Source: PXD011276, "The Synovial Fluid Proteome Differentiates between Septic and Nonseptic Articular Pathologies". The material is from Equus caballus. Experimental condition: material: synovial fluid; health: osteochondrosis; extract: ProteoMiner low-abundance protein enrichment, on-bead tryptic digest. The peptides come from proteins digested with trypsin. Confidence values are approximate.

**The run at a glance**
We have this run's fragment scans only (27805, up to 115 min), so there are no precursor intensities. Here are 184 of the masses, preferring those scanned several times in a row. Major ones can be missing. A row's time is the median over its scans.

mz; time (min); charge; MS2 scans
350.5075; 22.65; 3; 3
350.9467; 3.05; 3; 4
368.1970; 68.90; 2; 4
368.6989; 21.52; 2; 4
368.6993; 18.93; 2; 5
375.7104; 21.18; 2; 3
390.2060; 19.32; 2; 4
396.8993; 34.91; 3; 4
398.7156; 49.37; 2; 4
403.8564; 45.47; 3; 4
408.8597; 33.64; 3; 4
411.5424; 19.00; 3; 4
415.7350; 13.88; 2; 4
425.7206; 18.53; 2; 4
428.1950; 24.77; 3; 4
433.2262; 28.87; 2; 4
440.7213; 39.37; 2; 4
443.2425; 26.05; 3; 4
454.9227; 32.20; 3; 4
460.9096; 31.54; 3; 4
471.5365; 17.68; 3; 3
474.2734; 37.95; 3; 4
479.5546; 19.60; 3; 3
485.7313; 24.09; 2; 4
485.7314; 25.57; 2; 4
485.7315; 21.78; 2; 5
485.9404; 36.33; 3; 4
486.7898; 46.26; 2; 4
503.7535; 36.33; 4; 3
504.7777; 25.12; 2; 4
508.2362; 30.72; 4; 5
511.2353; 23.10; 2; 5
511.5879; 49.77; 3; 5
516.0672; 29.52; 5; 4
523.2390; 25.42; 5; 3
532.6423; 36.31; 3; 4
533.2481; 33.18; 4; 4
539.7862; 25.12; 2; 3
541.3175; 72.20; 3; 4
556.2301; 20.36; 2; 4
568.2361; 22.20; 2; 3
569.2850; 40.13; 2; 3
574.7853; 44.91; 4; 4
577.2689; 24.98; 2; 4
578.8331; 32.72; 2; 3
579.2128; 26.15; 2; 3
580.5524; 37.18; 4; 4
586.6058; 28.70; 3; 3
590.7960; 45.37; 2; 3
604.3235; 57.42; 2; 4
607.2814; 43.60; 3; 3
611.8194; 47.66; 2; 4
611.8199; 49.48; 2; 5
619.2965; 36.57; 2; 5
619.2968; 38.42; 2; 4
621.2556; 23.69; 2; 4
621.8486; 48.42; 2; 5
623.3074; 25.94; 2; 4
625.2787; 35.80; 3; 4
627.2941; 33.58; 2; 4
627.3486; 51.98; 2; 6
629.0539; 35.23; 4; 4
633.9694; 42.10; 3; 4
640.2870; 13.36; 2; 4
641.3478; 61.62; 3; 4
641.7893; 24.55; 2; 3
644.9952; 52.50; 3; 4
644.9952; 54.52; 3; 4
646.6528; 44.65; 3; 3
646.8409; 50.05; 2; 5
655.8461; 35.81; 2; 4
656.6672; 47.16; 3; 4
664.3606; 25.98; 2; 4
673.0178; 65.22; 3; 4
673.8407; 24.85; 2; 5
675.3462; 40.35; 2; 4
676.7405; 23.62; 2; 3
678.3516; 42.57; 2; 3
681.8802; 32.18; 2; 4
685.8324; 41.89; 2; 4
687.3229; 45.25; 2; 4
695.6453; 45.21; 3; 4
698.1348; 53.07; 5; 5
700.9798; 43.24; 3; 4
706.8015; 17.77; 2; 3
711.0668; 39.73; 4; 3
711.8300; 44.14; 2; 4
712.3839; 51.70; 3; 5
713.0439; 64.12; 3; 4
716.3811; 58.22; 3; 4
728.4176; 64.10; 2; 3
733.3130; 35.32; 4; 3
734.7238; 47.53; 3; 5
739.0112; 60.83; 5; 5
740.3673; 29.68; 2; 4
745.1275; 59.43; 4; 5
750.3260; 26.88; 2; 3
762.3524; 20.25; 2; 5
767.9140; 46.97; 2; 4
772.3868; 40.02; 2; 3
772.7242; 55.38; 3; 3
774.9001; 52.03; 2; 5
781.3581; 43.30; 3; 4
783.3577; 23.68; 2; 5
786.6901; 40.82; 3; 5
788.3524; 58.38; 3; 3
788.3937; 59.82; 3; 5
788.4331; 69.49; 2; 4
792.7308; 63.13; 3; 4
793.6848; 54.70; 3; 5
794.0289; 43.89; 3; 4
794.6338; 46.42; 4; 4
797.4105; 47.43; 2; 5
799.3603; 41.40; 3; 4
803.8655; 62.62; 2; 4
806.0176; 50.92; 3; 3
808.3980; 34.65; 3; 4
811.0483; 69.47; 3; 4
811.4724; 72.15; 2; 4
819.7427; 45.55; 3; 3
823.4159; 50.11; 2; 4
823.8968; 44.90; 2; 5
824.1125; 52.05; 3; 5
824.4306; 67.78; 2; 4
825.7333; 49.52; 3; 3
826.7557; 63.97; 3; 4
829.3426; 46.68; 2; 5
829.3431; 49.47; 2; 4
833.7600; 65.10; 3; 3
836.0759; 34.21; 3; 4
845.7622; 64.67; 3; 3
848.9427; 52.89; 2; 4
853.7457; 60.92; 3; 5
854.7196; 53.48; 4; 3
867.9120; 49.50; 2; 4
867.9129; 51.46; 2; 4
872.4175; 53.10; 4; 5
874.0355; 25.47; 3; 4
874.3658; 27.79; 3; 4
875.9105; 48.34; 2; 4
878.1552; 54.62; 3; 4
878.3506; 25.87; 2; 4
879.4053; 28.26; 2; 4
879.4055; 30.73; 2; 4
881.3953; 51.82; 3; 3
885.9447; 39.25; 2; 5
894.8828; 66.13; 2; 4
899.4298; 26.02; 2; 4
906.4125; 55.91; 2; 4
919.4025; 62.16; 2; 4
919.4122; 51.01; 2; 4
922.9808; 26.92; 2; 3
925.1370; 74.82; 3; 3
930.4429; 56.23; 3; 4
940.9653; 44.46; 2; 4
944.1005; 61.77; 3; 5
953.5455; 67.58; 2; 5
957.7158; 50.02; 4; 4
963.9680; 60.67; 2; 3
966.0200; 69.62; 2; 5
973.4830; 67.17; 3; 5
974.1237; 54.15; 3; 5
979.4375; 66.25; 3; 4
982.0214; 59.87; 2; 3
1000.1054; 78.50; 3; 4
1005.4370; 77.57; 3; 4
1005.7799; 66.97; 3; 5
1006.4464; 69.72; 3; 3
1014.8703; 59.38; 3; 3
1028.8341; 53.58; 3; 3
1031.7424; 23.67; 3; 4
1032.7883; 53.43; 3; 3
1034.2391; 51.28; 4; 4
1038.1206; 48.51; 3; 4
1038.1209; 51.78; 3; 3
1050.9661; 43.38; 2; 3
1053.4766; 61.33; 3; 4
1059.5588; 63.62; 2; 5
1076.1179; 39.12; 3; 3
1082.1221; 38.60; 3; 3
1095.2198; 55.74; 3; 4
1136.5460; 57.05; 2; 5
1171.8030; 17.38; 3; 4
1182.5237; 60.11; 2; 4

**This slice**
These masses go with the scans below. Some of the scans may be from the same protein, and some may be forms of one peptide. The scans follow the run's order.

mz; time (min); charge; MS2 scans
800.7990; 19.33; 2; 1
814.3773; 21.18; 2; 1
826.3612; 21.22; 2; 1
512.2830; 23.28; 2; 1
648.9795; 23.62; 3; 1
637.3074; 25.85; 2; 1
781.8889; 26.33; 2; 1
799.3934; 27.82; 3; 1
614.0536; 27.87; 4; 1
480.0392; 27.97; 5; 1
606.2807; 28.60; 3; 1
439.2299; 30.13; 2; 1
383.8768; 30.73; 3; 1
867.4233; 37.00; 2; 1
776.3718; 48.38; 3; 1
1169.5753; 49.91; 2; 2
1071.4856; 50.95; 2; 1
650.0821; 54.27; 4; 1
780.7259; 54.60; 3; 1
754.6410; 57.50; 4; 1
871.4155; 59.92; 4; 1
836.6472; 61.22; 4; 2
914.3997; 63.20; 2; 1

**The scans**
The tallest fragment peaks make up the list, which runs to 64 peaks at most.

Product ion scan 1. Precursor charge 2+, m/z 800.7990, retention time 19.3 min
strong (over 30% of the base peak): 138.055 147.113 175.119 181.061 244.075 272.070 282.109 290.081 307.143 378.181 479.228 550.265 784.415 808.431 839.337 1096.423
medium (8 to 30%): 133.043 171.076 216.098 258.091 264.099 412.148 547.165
Interpretation: EC[Carbamidomethyl]TNPC[Carbamidomethyl]C[Carbamidomethyl]EATAC[Carbamidomethyl]K
Est. probability: 99%
Could also be: none found
Protein: ADAM like decysin 1 (ADAMDEC1, F7D823)
Explained peaks: 1096.423 -> y9, 272.070 -> b2-H2O, 307.143 -> y2, 550.265 -> y5, 479.228 -> y4, 290.081 -> b2, 839.337 -> y7, 378.181 -> y3, 147.113 -> y1, 547.165 -> int(PC[Carbamidomethyl]C[Carbamidomethyl]E), 216.098 -> int(TN), 133.043 -> imm C(cam), 258.091 -> int(PC[Carbamidomethyl])

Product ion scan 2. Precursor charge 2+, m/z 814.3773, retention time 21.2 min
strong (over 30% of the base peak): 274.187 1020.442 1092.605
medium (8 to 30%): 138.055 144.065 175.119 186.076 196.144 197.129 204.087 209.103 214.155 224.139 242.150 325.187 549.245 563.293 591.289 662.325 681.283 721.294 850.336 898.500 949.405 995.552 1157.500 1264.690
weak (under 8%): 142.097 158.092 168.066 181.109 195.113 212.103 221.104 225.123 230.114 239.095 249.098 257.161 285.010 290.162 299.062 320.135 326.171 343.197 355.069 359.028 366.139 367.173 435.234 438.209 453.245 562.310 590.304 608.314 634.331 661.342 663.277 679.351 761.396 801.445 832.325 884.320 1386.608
Interpretation: QLTQHAVEGDC[Carbamidomethyl]DVR
Est. probability: 99%
Could also be: none found
Protein: Alpha-2-HS-glycoprotein (AHSG, A0A5F5Q0V8)
Explained peaks: 274.187 -> y2, 1020.442 -> y9, 949.405 -> y8, 549.245 -> y4, 1157.500 -> y10, 175.119 -> y1, 850.336 -> y7, 721.294 -> y6, 591.289 -> b5-NH3, 214.155 -> a2, 209.103 -> int(HA), 662.325 -> b6-NH3, 325.187 -> b3-H2O, 242.150 -> b2, 224.139 -> b2-H2O, 326.171 -> b3-NH3, 453.245 -> b4-H2O, 1386.608 -> y12, 343.197 -> b3, 230.114 -> int(TQ), 761.396 -> b7-NH3, 225.123 -> b2-NH3, 257.161 -> y2-NH3, 367.173 -> int(TQH), 158.092 -> y1-NH3, 661.342 -> b6-H2O, 590.304 -> b5-H2O, 438.209 -> int(TQHA), 181.109 -> int(HA-CO), 679.351 -> b6, 608.314 -> b5, 832.325 -> y7-H2O, 212.103 -> int(TQ-H2O)

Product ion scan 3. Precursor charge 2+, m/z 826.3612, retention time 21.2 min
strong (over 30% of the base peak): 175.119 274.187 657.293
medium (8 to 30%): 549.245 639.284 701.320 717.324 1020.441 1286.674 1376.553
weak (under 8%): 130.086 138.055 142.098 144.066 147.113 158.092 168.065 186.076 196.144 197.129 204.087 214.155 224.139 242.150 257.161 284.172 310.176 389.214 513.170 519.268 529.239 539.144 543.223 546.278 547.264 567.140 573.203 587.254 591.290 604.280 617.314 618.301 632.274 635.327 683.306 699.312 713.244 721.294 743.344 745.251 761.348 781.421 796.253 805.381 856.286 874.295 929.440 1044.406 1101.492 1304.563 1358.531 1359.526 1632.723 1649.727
Compared with scan 2, the neutral mass is about 23.97 Da heavier. Shared peaks include scan 2's b2, y1, y2, y4 and y6. Moved by the same mass: scan 2's y7 to 874.295, y9 to 1044.406.
Interpretation: QLTQHAVEGDC[Carbamidomethyl]DVR and an aluminium ion in place of three protons (+23.958 Da), position not fixed by the fragments
Est. probability: 90%
Could also be: none found
Protein: Alpha-2-HS-glycoprotein (AHSG, A0A5F5Q0V8)
Explained peaks: 274.187 -> y2, 175.119 -> y1, 549.245 -> y4, 721.294 -> y6, 214.155 -> a2, 389.214 -> y3, 257.161 -> y2-NH3, 158.092 -> y1-NH3, 874.295 -> y7, 1044.406 -> y9, 856.286 -> y7-H2O, 242.150 -> b2, 224.139 -> b2-H2O, 591.290 -> b5-NH3

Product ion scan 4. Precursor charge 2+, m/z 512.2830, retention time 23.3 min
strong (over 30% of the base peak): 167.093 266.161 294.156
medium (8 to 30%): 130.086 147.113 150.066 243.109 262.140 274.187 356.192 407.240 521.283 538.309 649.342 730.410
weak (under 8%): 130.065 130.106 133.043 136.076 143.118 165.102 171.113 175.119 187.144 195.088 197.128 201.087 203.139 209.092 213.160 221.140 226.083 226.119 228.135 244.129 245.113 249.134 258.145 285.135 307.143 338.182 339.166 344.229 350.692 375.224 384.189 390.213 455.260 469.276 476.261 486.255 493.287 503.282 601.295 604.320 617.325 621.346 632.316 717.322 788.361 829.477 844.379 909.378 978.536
Interpretation: [Carbamidomethyl]-HVLNQIDK
Est. probability: 85%
Could also be: H[Carbamidomethyl]VLNQIDK 5%
Too few site-determining ions to place the modification firmly.
Protein: Alpha-2-HS-glycoprotein (AHSG, A0A5F5Q0V8)
Explained peaks under the best match: 167.093 -> a1, 266.161 -> a2, 294.156 -> b2, 262.140 -> y2, 147.113 -> y1, 649.342 -> b5, 130.086 -> y1-NH3, 730.410 -> y6, 521.283 -> b4, 356.192 -> int(LNQ), 407.240 -> b3, 243.109 -> int(NQ), 829.477 -> y7, 375.224 -> y3, 195.088 -> b1, 228.135 -> int(LN), 617.325 -> y5, 244.129 -> y2-H2O, 455.260 -> int(VLNQ), 632.316 -> b5-NH3, 245.113 -> y2-NH3, 486.255 -> y4-NH3, 503.282 -> y4, 493.287 -> a4, 213.160 -> int(VL), 621.346 -> a5, 469.276 -> int(LNQI)

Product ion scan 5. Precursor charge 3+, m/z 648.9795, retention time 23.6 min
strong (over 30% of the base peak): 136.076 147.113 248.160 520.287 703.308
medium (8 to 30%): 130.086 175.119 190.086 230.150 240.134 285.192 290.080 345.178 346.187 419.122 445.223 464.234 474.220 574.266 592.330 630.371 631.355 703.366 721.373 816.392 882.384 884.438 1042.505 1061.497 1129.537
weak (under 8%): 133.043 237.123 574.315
Interpretation: KGVC[Carbamidomethyl]EEISGTYEKTDTK
Est. probability: 99%
Could also be: none found
Protein: Protein AMBP (AMBP, A0A5F5PEG5)
Explained peaks: 248.160 -> y2, 136.076 -> imm Y, 703.308 -> b6, 147.113 -> y1, 230.150 -> y2-H2O, 130.086 -> y1-NH3, 816.392 -> b7, 574.266 -> b5, 464.234 -> y4, 721.373 -> y6, 884.438 -> y7, 419.122 -> int(C[Carbamidomethyl]EE), 592.330 -> y5, 1129.537 -> y10, 345.178 -> y3-H2O, 1042.505 -> y9, 1061.497 -> b10, 285.192 -> b3, 290.080 -> int(C[Carbamidomethyl]E), 474.220 -> int(EKTD), 445.223 -> b4, 703.366 -> y6-H2O, 574.315 -> y5-H2O, 133.043 -> imm C(cam)

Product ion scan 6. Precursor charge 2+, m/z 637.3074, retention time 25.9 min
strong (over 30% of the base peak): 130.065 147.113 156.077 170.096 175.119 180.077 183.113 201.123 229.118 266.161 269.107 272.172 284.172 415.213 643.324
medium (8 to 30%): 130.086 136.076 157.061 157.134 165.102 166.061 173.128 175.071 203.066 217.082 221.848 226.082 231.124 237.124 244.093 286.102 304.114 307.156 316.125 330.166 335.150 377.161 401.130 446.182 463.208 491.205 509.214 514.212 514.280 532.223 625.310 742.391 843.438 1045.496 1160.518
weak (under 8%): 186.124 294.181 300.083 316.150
Interpretation: LDSDTVEVMHK
Est. probability: 99%
Could also be: none found
Protein: Stromelysin-1 (MMP3, Q28397)
Explained peaks: 284.172 -> y2, 229.118 -> b2, 201.123 -> a2, 266.161 -> y2-H2O, 147.113 -> y1, 643.324 -> y5, 415.213 -> y3, 130.086 -> y1-NH3, 514.280 -> y4, 742.391 -> y6, 843.438 -> y7, 286.102 -> int(SDT-H2O), 1045.496 -> y9, 304.114 -> int(SDT), 625.310 -> y5-H2O, 1160.518 -> y10, 532.223 -> b5, 514.212 -> b5-H2O, 330.166 -> int(TVE), 316.150 -> b3

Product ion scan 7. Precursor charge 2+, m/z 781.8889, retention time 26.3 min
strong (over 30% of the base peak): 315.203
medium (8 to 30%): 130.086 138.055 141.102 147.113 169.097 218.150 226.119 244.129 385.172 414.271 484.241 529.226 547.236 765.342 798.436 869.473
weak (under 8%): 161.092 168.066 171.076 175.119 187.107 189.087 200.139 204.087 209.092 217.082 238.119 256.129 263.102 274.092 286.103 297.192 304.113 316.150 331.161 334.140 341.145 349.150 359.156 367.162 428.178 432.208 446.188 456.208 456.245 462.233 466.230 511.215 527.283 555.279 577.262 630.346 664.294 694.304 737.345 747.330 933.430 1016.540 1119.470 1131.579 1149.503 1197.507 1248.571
Interpretation: TSDKDFAPASEVPAK
Est. probability: 99%
Could also be: none found
Protein: Uncharacterized protein (A0A9L0TEW1)
Explained peaks: 315.203 -> y3, 798.436 -> y8, 147.113 -> y1, 385.172 -> int(PASE), 218.150 -> y2, 547.236 -> b5, 244.129 -> int(DK), 169.097 -> int(AP), 414.271 -> y4, 484.241 -> int(PASEV), 765.342 -> b7, 529.226 -> b5-H2O, 130.086 -> y1-NH3, 141.102 -> int(AP-CO), 869.473 -> y9, 1016.540 -> y10, 297.192 -> y3-H2O, 256.129 -> int(PAS), 694.304 -> b6, 161.092 -> a2, 630.346 -> y6, 359.156 -> int(DKD), 286.103 -> b3-H2O, 189.087 -> b2, 1149.503 -> b11, 200.139 -> y2-H2O, 462.233 -> int(KDFA), 432.208 -> b4, 304.113 -> b3, 171.076 -> b2-H2O, 238.119 -> int(PAS-H2O), 316.150 -> int(SEV), 747.330 -> b7-H2O, 1248.571 -> b12, 446.188 -> int(SDKD), 334.140 -> int(DFA), 331.161 -> int(SDK), 217.082 -> int(SE), 737.345 -> a7, 263.102 -> int(DF), 933.430 -> b9

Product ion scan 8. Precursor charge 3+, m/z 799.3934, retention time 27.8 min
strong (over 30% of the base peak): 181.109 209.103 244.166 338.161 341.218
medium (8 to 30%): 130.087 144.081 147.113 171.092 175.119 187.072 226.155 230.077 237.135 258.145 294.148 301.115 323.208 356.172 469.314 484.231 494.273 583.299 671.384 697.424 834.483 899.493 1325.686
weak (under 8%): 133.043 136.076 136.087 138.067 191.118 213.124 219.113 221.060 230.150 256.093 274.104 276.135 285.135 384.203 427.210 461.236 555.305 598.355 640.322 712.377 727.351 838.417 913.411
Interpretation: HAFAGVGSGESASGEAFHVEKPPK
Est. probability: 99%
Could also be: none found
Protein: Alpha-2-HS-glycoprotein (AHSG, A0A5F5Q0V8)
Explained peaks: 209.103 -> b2, 341.218 -> y3, 181.109 -> a2, 244.166 -> y2, 338.161 -> b3-H2O, 356.172 -> b3, 583.299 -> b6, 323.208 -> y3-H2O, 469.314 -> y4, 147.113 -> y1, 237.135 -> int(HV), 187.072 -> int(GE), 226.155 -> y2-H2O, 494.273 -> int(HVEK), 130.087 -> y1-NH3, 258.145 -> int(EK), 697.424 -> y6, 1325.686 -> y12, 484.231 -> b5, 834.483 -> y7, 427.210 -> b4, 191.118 -> int(AF-CO), 256.093 -> int(SGE-H2O), 219.113 -> int(AF), 384.203 -> int(FHV), 274.104 -> int(SGE), 598.355 -> y5, 913.411 -> b10, 727.351 -> b8, 640.322 -> b7, 230.150 -> int(EK-CO), 276.135 -> int(FAG), 285.135 -> int(FH), 555.305 -> a6

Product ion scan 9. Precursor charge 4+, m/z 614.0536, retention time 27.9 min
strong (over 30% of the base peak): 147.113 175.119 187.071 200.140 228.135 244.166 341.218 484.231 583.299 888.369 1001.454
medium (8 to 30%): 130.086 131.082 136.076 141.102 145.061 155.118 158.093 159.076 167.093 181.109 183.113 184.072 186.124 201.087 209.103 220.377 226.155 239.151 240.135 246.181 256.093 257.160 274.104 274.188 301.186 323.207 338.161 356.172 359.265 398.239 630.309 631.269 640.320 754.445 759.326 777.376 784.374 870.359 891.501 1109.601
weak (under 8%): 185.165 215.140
Interpretation: HAFAGVGSGESASGEAFHVE[Carbamidomethyl]KPPK
Est. probability: 35%
Could also be: HAFAGVGSGESASGEAFHVEK[Carbamidomethyl]PPK 35%; HAFAGVGSGESASGEAFH[Carbamidomethyl]VEKPPK 5%; something else 25%
Too few site-determining ions to place the modification firmly.
Protein: Alpha-2-HS-glycoprotein (AHSG, A0A5F5Q0V8), if the peptide is right
Explained peaks under the best match: 341.218 -> y3, 484.231 -> b5, 147.113 -> y1, 228.135 -> int(AGV), 244.166 -> y2, 583.299 -> b6, 209.103 -> b2, 130.086 -> y1-NH3, 640.320 -> b7, 323.207 -> y3-H2O, 226.155 -> y2-H2O, 1109.601 -> y9, 356.172 -> b3, 274.104 -> int(SGE), 784.374 -> b9, 891.501 -> y7, 754.445 -> y6, 338.161 -> b3-H2O, 181.109 -> a2, 256.093 -> int(SGE-H2O)

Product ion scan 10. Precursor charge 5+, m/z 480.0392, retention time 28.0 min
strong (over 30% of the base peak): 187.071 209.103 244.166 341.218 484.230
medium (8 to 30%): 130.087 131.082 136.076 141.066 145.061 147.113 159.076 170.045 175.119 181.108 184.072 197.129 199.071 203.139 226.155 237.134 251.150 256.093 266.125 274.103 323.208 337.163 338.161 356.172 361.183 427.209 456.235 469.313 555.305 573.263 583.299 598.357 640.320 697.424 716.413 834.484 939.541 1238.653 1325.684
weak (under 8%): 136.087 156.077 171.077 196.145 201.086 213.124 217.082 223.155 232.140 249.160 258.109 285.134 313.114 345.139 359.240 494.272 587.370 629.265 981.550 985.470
Same neutral mass as scan 8, in a different charge state and at about the same time. Shared peaks include that scan's y1, y2, y3, y4, y5, y6, y7 and y12.
Interpretation: HAFAGVGSGESASGEAFHVEKPPK
Est. probability: 99%
Could also be: none found
Protein: Alpha-2-HS-glycoprotein (AHSG, A0A5F5Q0V8)
Explained peaks: 484.230 -> b5, 341.218 -> y3, 209.103 -> b2, 244.166 -> y2, 187.071 -> int(GE), 338.161 -> b3-H2O, 356.172 -> b3, 274.103 -> int(SGE), 323.208 -> y3-H2O, 159.076 -> int(SA), 583.299 -> b6, 145.061 -> int(GS), 834.484 -> y7, 147.113 -> y1, 697.424 -> y6, 456.235 -> a5, 256.093 -> int(SGE-H2O), 1325.684 -> y12, 469.313 -> y4, 181.108 -> a2, 141.066 -> int(SA-H2O), 598.357 -> y5, 640.320 -> b7, 226.155 -> y2-H2O, 237.134 -> int(HV), 555.305 -> a6, 130.087 -> y1-NH3, 131.082 -> int(SA-CO), 199.071 -> int(ES-H2O), 427.209 -> b4, 1238.653 -> y11, 258.109 -> int(GEA), 285.134 -> int(FH), 981.550 -> y8, 345.139 -> int(GESA), 217.082 -> int(ES), 201.086 -> int(EA), 494.272 -> int(HVEK)

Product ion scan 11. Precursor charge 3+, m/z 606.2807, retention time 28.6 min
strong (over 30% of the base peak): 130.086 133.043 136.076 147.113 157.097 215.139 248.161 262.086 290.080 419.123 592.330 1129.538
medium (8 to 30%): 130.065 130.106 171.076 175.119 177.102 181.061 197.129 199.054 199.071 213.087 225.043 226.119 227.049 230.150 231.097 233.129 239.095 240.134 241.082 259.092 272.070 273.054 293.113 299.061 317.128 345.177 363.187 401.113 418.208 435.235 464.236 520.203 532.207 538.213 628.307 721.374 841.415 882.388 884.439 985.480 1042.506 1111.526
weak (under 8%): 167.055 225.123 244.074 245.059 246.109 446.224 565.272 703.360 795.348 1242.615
Relative to scan 5, this peptide measures about 128.10 Da lighter. Shared peaks include that scan's y1, y2, y4, y5, y6, y7, y9 and y10. Moved by the same mass: that scan's b3 to 157.097 (b2 here), b4 to 317.128 (b3 here).
Interpretation: GVC[Carbamidomethyl]EEISGTYEKTDTK
Est. probability: 99%
Could also be: none found
Protein: Protein AMBP (AMBP, A0A5F5PEG5)
Explained peaks: 248.161 -> y2, 419.123 -> int(C[Carbamidomethyl]EE), 133.043 -> imm C(cam), 136.076 -> imm Y, 1129.538 -> y10, 147.113 -> y1, 130.086 -> y1-NH3, 157.097 -> b2, 592.330 -> y5, 464.236 -> y4, 721.374 -> y6, 230.150 -> y2-H2O, 1042.506 -> y9, 884.439 -> y7, 401.113 -> int(C[Carbamidomethyl]EE-H2O), 317.128 -> b3, 1111.526 -> y10-H2O, 345.177 -> y3-H2O, 363.187 -> y3, 985.480 -> y8, 532.207 -> int(C[Carbamidomethyl]EEI), 446.224 -> y4-H2O, 246.109 -> int(SGT), 565.272 -> y10++, 1242.615 -> y11, 703.360 -> y6-H2O

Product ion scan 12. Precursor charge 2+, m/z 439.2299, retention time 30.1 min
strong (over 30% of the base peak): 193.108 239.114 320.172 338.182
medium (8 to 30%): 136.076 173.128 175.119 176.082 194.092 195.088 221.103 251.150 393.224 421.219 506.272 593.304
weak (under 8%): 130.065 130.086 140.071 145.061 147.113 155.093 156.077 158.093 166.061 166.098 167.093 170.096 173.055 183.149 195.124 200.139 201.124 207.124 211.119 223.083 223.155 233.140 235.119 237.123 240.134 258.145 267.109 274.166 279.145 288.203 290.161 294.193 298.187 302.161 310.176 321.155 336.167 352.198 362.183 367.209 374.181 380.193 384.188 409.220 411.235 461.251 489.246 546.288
Interpretation: NGLSPAYR
Est. probability: 99%
Could also be: none found
Protein: Alpha-2-HS-glycoprotein (AHSG, A0A5F5Q0V8)
Explained peaks: 338.182 -> y2, 320.172 -> y2-H2O, 136.076 -> imm Y, 506.272 -> y4, 175.119 -> y1, 593.304 -> y5, 240.134 -> int(GLS-H2O), 409.220 -> y3, 158.093 -> y1-NH3, 258.145 -> int(GLS), 321.155 -> y2-NH3, 489.246 -> y4-NH3

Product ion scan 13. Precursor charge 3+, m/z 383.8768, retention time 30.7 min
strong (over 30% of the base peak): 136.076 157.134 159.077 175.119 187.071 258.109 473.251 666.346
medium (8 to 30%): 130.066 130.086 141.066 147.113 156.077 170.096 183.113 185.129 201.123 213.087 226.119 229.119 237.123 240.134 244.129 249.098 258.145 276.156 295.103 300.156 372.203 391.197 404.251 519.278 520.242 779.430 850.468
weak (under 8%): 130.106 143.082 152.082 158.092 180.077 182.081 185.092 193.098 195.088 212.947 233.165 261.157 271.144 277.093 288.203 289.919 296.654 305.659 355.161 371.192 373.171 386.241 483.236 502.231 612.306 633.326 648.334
Interpretation: IDAAIFDKEK
Est. probability: 99%
Could also be: none found
Protein: Stromelysin-1 (MMP3, Q28397)
Explained peaks: 666.346 -> y5, 258.109 -> int(DAA), 404.251 -> y3, 258.145 -> y2-H2O, 519.278 -> y4, 779.430 -> y6, 520.242 -> int(FDKE), 147.113 -> y1, 130.086 -> y1-NH3, 229.119 -> b2, 201.123 -> a2, 276.156 -> y2, 850.468 -> y7, 391.197 -> int(FDK), 300.156 -> b3, 373.171 -> int(DKE), 648.334 -> y5-H2O, 386.241 -> y3-H2O, 355.161 -> int(DKE-H2O), 371.192 -> b4

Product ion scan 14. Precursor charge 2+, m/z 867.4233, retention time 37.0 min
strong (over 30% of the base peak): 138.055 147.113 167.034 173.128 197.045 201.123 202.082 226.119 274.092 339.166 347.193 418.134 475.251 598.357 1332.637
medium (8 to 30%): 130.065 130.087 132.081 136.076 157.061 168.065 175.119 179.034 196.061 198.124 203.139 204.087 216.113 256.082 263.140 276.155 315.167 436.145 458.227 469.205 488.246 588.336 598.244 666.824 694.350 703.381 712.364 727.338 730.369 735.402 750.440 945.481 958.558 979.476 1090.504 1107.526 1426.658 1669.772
Interpretation: SLNSPQQDEFLQAEK
Est. probability: 99%
Could also be: none found
Protein: ADAM like decysin 1 (ADAMDEC1, F7D823)
Explained peaks: 173.128 -> a2, 201.123 -> b2, 147.113 -> y1, 347.193 -> y3, 475.251 -> y4, 1332.637 -> y11, 979.476 -> y8, 315.167 -> b3, 588.336 -> y5, 1107.526 -> y9, 130.087 -> y1-NH3, 735.402 -> y6, 469.205 -> int(PQQD), 1090.504 -> y9-NH3, 458.227 -> y4-NH3, 598.244 -> int(PQQDE), 666.824 -> y11++, 276.155 -> y2

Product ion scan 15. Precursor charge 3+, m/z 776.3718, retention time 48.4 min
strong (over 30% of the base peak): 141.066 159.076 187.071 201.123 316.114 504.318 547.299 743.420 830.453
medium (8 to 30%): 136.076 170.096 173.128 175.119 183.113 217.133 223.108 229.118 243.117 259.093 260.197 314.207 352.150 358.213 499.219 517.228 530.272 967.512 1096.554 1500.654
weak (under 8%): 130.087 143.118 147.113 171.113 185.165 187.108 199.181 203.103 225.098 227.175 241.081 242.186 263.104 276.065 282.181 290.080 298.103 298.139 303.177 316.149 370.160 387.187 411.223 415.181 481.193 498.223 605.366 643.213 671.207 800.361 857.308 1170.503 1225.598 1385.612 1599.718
Interpretation: GEEVSLLVDC[Carbamidomethyl]EEHSPVPFQR
Est. probability: 99%
Could also be: none found
Protein: Collagen alpha-1(XV) chain (COL15A1, F6Q947)
Explained peaks: 187.071 -> b2, 547.299 -> y4, 743.420 -> y6, 159.076 -> a2, 316.114 -> b3, 830.453 -> y7, 201.123 -> int(SL), 175.119 -> y1, 967.512 -> y8, 314.207 -> int(SLL), 173.128 -> int(SL-CO), 1500.654 -> y12, 530.272 -> y4-NH3, 259.093 -> int(EE), 229.118 -> int(EV), 1096.554 -> y9, 183.113 -> int(SL-H2O), 298.139 -> int(EVS-H2O), 225.098 -> int(HS), 1225.598 -> y10, 298.103 -> b3-H2O, 199.181 -> int(LL-CO), 387.187 -> a4, 800.361 -> y13++, 227.175 -> int(LL), 276.065 -> int(DC[Carbamidomethyl]), 415.181 -> b4, 241.081 -> int(EE-H2O), 303.177 -> y2, 290.080 -> int(C[Carbamidomethyl]E), 316.149 -> int(EVS), 1599.718 -> y13, 187.108 -> int(VS)

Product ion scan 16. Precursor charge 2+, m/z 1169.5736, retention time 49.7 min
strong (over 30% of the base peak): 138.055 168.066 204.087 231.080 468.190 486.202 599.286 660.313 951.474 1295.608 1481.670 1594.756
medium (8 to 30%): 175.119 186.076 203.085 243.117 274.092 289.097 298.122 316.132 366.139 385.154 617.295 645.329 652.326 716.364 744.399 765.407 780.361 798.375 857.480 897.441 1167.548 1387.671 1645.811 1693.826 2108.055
Interpretation: M[Oxidation]T[Dehydrated]ISTLVLGEGATDGEISTTSTR
Est. probability: 25%
Could also be: M[Oxidation]TIS[Dehydrated]TLVLGEGATDGEISTTSTR 10%; M[Oxidation]TIST[Dehydrated]LVLGEGATDGEISTTSTR 5%; something else 60%
Too few site-determining ions to place the modification firmly.
Protein: Protein AMBP (AMBP, A0A5F5PEG5), if the peptide is right
Explained peaks under the best match: 951.474 -> y9, 1481.670 -> y15, 1594.756 -> y16, 1295.608 -> y13, 231.080 -> b2, 203.085 -> a2, 1387.671 -> b14, 175.119 -> y1, 645.329 -> b6, 744.399 -> b7, 765.407 -> y7, 1693.826 -> y17, 1167.548 -> y11, 2108.055 -> y21, 857.480 -> b8, 652.326 -> y6

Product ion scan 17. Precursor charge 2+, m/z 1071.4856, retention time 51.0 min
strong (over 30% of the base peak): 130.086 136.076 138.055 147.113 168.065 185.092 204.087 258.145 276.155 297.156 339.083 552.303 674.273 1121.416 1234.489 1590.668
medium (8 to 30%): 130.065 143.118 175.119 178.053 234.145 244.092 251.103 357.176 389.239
Interpretation: SARDEDSNMDLLQDYLEK
Est. probability: 90%
Could also be: none found
Protein: Stromelysin-1 (MMP3, Q28397)
Explained peaks: 136.076 -> imm Y, 1121.416 -> b10, 1590.668 -> b14, 1234.489 -> b11, 674.273 -> b6, 130.086 -> y1-NH3, 147.113 -> y1, 552.303 -> y4, 258.145 -> y2-H2O, 276.155 -> y2, 389.239 -> y3, 244.092 -> int(QD), 357.176 -> int(LQD)

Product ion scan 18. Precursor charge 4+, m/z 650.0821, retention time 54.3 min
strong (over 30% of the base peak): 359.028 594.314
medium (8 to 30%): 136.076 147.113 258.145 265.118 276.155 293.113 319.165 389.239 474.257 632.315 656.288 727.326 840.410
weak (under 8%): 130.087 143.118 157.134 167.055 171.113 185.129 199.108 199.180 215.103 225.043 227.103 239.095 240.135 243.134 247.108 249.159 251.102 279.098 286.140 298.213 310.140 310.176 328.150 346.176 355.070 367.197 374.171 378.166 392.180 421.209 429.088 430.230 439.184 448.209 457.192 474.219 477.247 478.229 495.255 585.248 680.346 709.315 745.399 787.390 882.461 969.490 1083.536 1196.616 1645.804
Interpretation: PETEQAALLAVDYINSHIHQGYK
Est. probability: 99%
Could also be: none found
Protein: Alpha-2-HS-glycoprotein (AHSG, A0A5F5Q0V8)
Explained peaks: 136.076 -> imm Y, 727.326 -> b7, 147.113 -> y1, 656.288 -> b6, 632.315 -> y5, 840.410 -> b8, 1083.536 -> y9, 286.140 -> int(AVD), 585.248 -> b5, 130.087 -> y1-NH3, 227.103 -> b2, 310.140 -> b3-H2O, 328.150 -> b3, 367.197 -> y3, 457.192 -> b4, 969.490 -> y8, 495.255 -> y4, 745.399 -> y6, 882.461 -> y7, 478.229 -> y4-NH3, 378.166 -> int(VDY), 392.180 -> int(DYI), 199.108 -> a2, 439.184 -> b4-H2O, 477.247 -> y4-H2O, 709.315 -> b7-H2O, 310.176 -> y2, 680.346 -> y11++, 787.390 -> y13++, 1196.616 -> y10, 298.213 -> int(ALL)

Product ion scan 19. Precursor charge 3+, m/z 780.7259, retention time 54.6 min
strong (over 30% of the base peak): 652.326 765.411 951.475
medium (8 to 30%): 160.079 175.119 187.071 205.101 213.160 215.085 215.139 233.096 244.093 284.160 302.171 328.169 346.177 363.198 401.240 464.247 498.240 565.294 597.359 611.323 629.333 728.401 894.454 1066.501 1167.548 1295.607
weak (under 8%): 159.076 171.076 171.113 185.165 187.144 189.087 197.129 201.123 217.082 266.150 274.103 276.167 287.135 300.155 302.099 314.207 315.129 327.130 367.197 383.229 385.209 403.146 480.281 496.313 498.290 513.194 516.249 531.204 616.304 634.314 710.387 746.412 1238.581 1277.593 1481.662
Interpretation: MTISTLVLGEGATDGEISTTSTR
Est. probability: 99%
Could also be: none found
Protein: Protein AMBP (AMBP, A0A5F5PEG5)
Explained peaks: 652.326 -> y6, 765.411 -> y7, 951.475 -> y9, 565.294 -> y5, 1066.501 -> y10, 1167.548 -> y11, 187.071 -> int(GE), 284.160 -> int(TIS-H2O), 464.247 -> y4, 215.085 -> b2-H2O, 233.096 -> b2, 328.169 -> b3-H2O, 363.198 -> y3, 175.119 -> y1, 244.093 -> int(GEG), 302.171 -> int(TIS), 629.333 -> b6-H2O, 215.139 -> int(TI), 894.454 -> y8, 205.101 -> a2, 401.240 -> int(STLV), 728.401 -> b7-H2O, 1295.607 -> y13, 346.177 -> b3, 213.160 -> int(LV), 217.082 -> int(TD), 516.249 -> b5-H2O, 276.167 -> y2, 300.155 -> int(LGE), 171.076 -> int(ST-H2O), 187.144 -> int(TI-CO), 189.087 -> int(ST), 302.099 -> int(DGE), 185.165 -> int(LV-CO), 274.103 -> int(TDG), 746.412 -> b7, 1277.593 -> y13-H2O, 171.113 -> int(LG), 201.123 -> int(IS), 1481.662 -> y15, 159.076 -> int(GE-CO), 403.146 -> int(TDGE), 197.129 -> int(TI-H2O), 315.129 -> int(GEGA), 314.207 -> int(TLV), 634.314 -> y6-H2O, 1238.581 -> y12

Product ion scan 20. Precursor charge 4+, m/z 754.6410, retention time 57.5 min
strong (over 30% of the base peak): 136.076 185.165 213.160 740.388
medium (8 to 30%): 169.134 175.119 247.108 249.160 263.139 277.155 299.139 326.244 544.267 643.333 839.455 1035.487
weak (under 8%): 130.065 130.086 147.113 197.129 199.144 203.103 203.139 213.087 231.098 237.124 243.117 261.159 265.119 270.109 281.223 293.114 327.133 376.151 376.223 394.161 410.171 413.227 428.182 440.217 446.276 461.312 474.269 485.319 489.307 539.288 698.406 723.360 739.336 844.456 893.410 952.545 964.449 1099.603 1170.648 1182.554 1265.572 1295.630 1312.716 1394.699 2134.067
Interpretation: VILYYTEPGSQVSHEAAAFLVPVMTHR
Est. probability: 99%
Could also be: none found
Protein: Collagen alpha-1(XV) chain (COL15A1, F6Q947)
Explained peaks: 740.388 -> y6, 213.160 -> b2, 185.165 -> a2, 136.076 -> imm Y, 326.244 -> b3, 544.267 -> y4, 175.119 -> y1, 169.134 -> int(VP-CO), 249.160 -> int(LY-CO), 277.155 -> int(LY), 839.455 -> y7, 299.139 -> int(YY-CO), 247.108 -> int(YT-H2O), 643.333 -> y5, 197.129 -> int(VP), 327.133 -> int(YY), 413.227 -> y3, 410.171 -> int(YYT-H2O), 952.545 -> y8, 265.119 -> int(YT), 376.151 -> int(YTE-H2O), 440.217 -> int(LYY), 723.360 -> y6-NH3, 1099.603 -> y9, 203.103 -> int(TE-CO), 489.307 -> b4, 2134.067 -> y20, 237.124 -> int(YT-CO), 461.312 -> a4, 1312.716 -> y12, 261.159 -> int(FL), 428.182 -> int(YYT), 394.161 -> int(YTE), 213.087 -> int(TE-H2O), 1170.648 -> y10, 231.098 -> int(TE)

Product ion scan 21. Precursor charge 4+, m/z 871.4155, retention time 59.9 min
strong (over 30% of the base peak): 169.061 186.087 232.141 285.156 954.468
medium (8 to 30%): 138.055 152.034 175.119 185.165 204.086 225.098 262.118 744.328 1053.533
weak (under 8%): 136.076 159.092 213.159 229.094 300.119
Interpretation: GQVLFNNWDSVFSGHGGQFNTHVPIYSFDGR
Est. probability: 60%
Could also be: something else 40%
Protein: Collagen alpha-1(XV) chain (COL15A1, F6Q947), if the peptide is right
Explained peaks: 954.468 -> y8, 186.087 -> b2, 232.141 -> y2, 285.156 -> b3, 169.061 -> b2-NH3, 1053.533 -> y9, 744.328 -> y6, 175.119 -> y1, 185.165 -> int(VL-CO), 262.118 -> int(FN), 229.094 -> int(NN), 159.092 -> imm W, 213.159 -> int(VL), 136.076 -> imm Y

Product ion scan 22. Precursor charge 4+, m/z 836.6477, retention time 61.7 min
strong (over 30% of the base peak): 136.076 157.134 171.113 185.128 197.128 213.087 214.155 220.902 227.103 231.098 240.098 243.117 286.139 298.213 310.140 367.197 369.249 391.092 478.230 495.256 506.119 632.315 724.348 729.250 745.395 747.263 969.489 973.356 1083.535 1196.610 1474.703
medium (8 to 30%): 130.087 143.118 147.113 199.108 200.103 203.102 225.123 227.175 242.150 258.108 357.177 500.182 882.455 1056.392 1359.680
Against scan 18, this peptide measures about 746.26 Da heavier. Recurring here: scan 18's y3, y4, y5, y6, y7, y8, y9 and y10. Moved by the same mass: scan 18's b2 to 973.356 (b8 here).
Interpretation: QLN[Deamidated]C[Carbamidomethyl]DDPETEQAALLAVDYINSHIHQGYK
Est. probability: 90%
Could also be: QLNC[Carbamidomethyl]DDPETEQAALLAVDYINSHIHQGYK as its M+1 isotope 5%
A deamidated peptide is hard to tell from a heavier isotope of the unmodified one.
Protein: Alpha-2-HS-glycoprotein (AHSG, A0A5F5Q0V8)
Explained peaks under the best match: 136.076 -> imm Y, 632.315 -> y5, 227.103 -> int(PE), 231.098 -> int(ET), 298.213 -> int(ALL), 185.128 -> int(AL), 747.263 -> b6, 729.250 -> b6-H2O, 1083.535 -> y9, 367.197 -> y3, 240.098 -> int(EQ-H2O), 286.139 -> int(AVD), 506.119 -> int(N[Deamidated]C[Carbamidomethyl]DD), 214.155 -> a2, 973.356 -> b8, 369.249 -> int(AALL), 495.256 -> y4, 478.230 -> y4-NH3, 171.113 -> int(AV), 745.395 -> y6, 1196.610 -> y10, 157.134 -> int(AL-CO), 391.092 -> int(N[Deamidated]C[Carbamidomethyl]D), 969.489 -> y8, 213.087 -> int(DP), 1474.703 -> y12, 1056.392 -> b9-H2O, 500.182 -> b4-NH3, 225.123 -> b2-NH3, 882.455 -> y7, 242.150 -> b2, 203.102 -> int(ET-CO), 1359.680 -> y11, 227.175 -> int(LL), 143.118 -> int(AV-CO), 258.108 -> int(EQ), 199.108 -> int(PE-CO), 357.177 -> b3, 147.113 -> y1, 130.087 -> y1-NH3, 200.103 -> int(QA)

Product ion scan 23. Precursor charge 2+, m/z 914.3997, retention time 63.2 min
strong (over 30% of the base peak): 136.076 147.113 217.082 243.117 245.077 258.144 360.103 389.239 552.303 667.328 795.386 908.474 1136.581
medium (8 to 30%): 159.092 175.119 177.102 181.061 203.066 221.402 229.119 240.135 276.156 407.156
Compared with scan 17, this peptide measures about 314.17 Da lighter. The peaks in common include that scan's y1, y2, y3 and y4. Shifted by that mass: scan 17's b6 to 360.103 (b3 here).
Interpretation: DEDSNMDLLQDYLEK
Est. probability: 99%
Could also be: none found
Protein: Stromelysin-1 (MMP3, Q28397)
Explained peaks: 217.082 -> a2, 245.077 -> b2, 552.303 -> y4, 908.474 -> y7, 389.239 -> y3, 136.076 -> imm Y, 258.144 -> y2-H2O, 667.328 -> y5, 1136.581 -> y9, 360.103 -> b3, 795.386 -> y6, 147.113 -> y1, 276.156 -> y2, 229.119 -> int(DL), 407.156 -> int(QDY), 203.066 -> int(DS)

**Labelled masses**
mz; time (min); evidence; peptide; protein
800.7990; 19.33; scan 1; EC[Carbamidomethyl]TNPC[Carbamidomethyl]C[Carbamidomethyl]EATAC[Carbamidomethyl]K; ADAMDEC1
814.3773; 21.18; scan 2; QLTQHAVEGDC[Carbamidomethyl]DVR; AHSG
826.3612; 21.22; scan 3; QLTQHAVEGDC[Carbamidomethyl]DVR, carrying an aluminium ion in place of three protons (+23.958 Da) at an undetermined site; AHSG
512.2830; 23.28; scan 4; [Carbamidomethyl]-HVLNQIDK (site uncertain); AHSG
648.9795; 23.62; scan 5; KGVC[Carbamidomethyl]EEISGTYEKTDTK; AMBP
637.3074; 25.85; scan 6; LDSDTVEVMHK; MMP3
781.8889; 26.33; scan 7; TSDKDFAPASEVPAK; Uncharacterized protein (A0A9L0TEW1)
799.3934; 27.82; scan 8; HAFAGVGSGESASGEAFHVEKPPK; AHSG
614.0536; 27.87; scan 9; HAFAGVGSGESASGEAFHVE[Carbamidomethyl]KPPK (only a guess); AHSG, if the peptide is right
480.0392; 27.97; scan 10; HAFAGVGSGESASGEAFHVEKPPK; AHSG
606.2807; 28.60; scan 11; GVC[Carbamidomethyl]EEISGTYEKTDTK; AMBP
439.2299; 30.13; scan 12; NGLSPAYR; AHSG
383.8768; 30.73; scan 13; IDAAIFDKEK; MMP3
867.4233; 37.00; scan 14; SLNSPQQDEFLQAEK; ADAMDEC1
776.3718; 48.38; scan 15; GEEVSLLVDC[Carbamidomethyl]EEHSPVPFQR; COL15A1
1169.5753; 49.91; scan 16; M[Oxidation]T[Dehydrated]ISTLVLGEGATDGEISTTSTR (only a guess); AMBP, if the peptide is right
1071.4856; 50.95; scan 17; SARDEDSNMDLLQDYLEK; MMP3
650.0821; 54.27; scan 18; PETEQAALLAVDYINSHIHQGYK; AHSG
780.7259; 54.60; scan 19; MTISTLVLGEGATDGEISTTSTR; AMBP
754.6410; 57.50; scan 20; VILYYTEPGSQVSHEAAAFLVPVMTHR; COL15A1
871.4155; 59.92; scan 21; GQVLFNNWDSVFSGHGGQFNTHVPIYSFDGR (uncertain); COL15A1, if the peptide is right
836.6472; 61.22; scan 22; QLN[Deamidated]C[Carbamidomethyl]DDPETEQAALLAVDYINSHIHQGYK; AHSG
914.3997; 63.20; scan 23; DEDSNMDLLQDYLEK; MMP3

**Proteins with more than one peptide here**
- Scans 1 and 14: 2 peptides of ADAM like decysin 1 (ADAMDEC1, F7D823). These scans cover residues 204-218 and 442-454 of its 471 residues.
- Scans 2, 3, 4, 8, 10, 12, 18 and 22: 6 peptides of Alpha-2-HS-glycoprotein (AHSG, A0A5F5Q0V8). These scans cover residues 21-65, 103-116 and 314-337 of its 363 residues. Scan 9 may belong here too.
- Scans 5, 11 and 19: 3 peptides of Protein AMBP (AMBP, A0A5F5PEG5). These scans cover residues 63-85 and 88-104 of its 352 residues. Scan 16 may belong here too.
- Scans 6, 13, 17 and 23: 4 peptides of Stromelysin-1 (MMP3, Q28397). These scans cover residues 23-40, 79-89 and 388-397 of its 477 residues.
- Scans 15 and 20: 2 peptides of Collagen alpha-1(XV) chain (COL15A1, F6Q947). These scans cover residues 133-159 and 169-188 of its 1388 residues. Scan 21 may belong here too.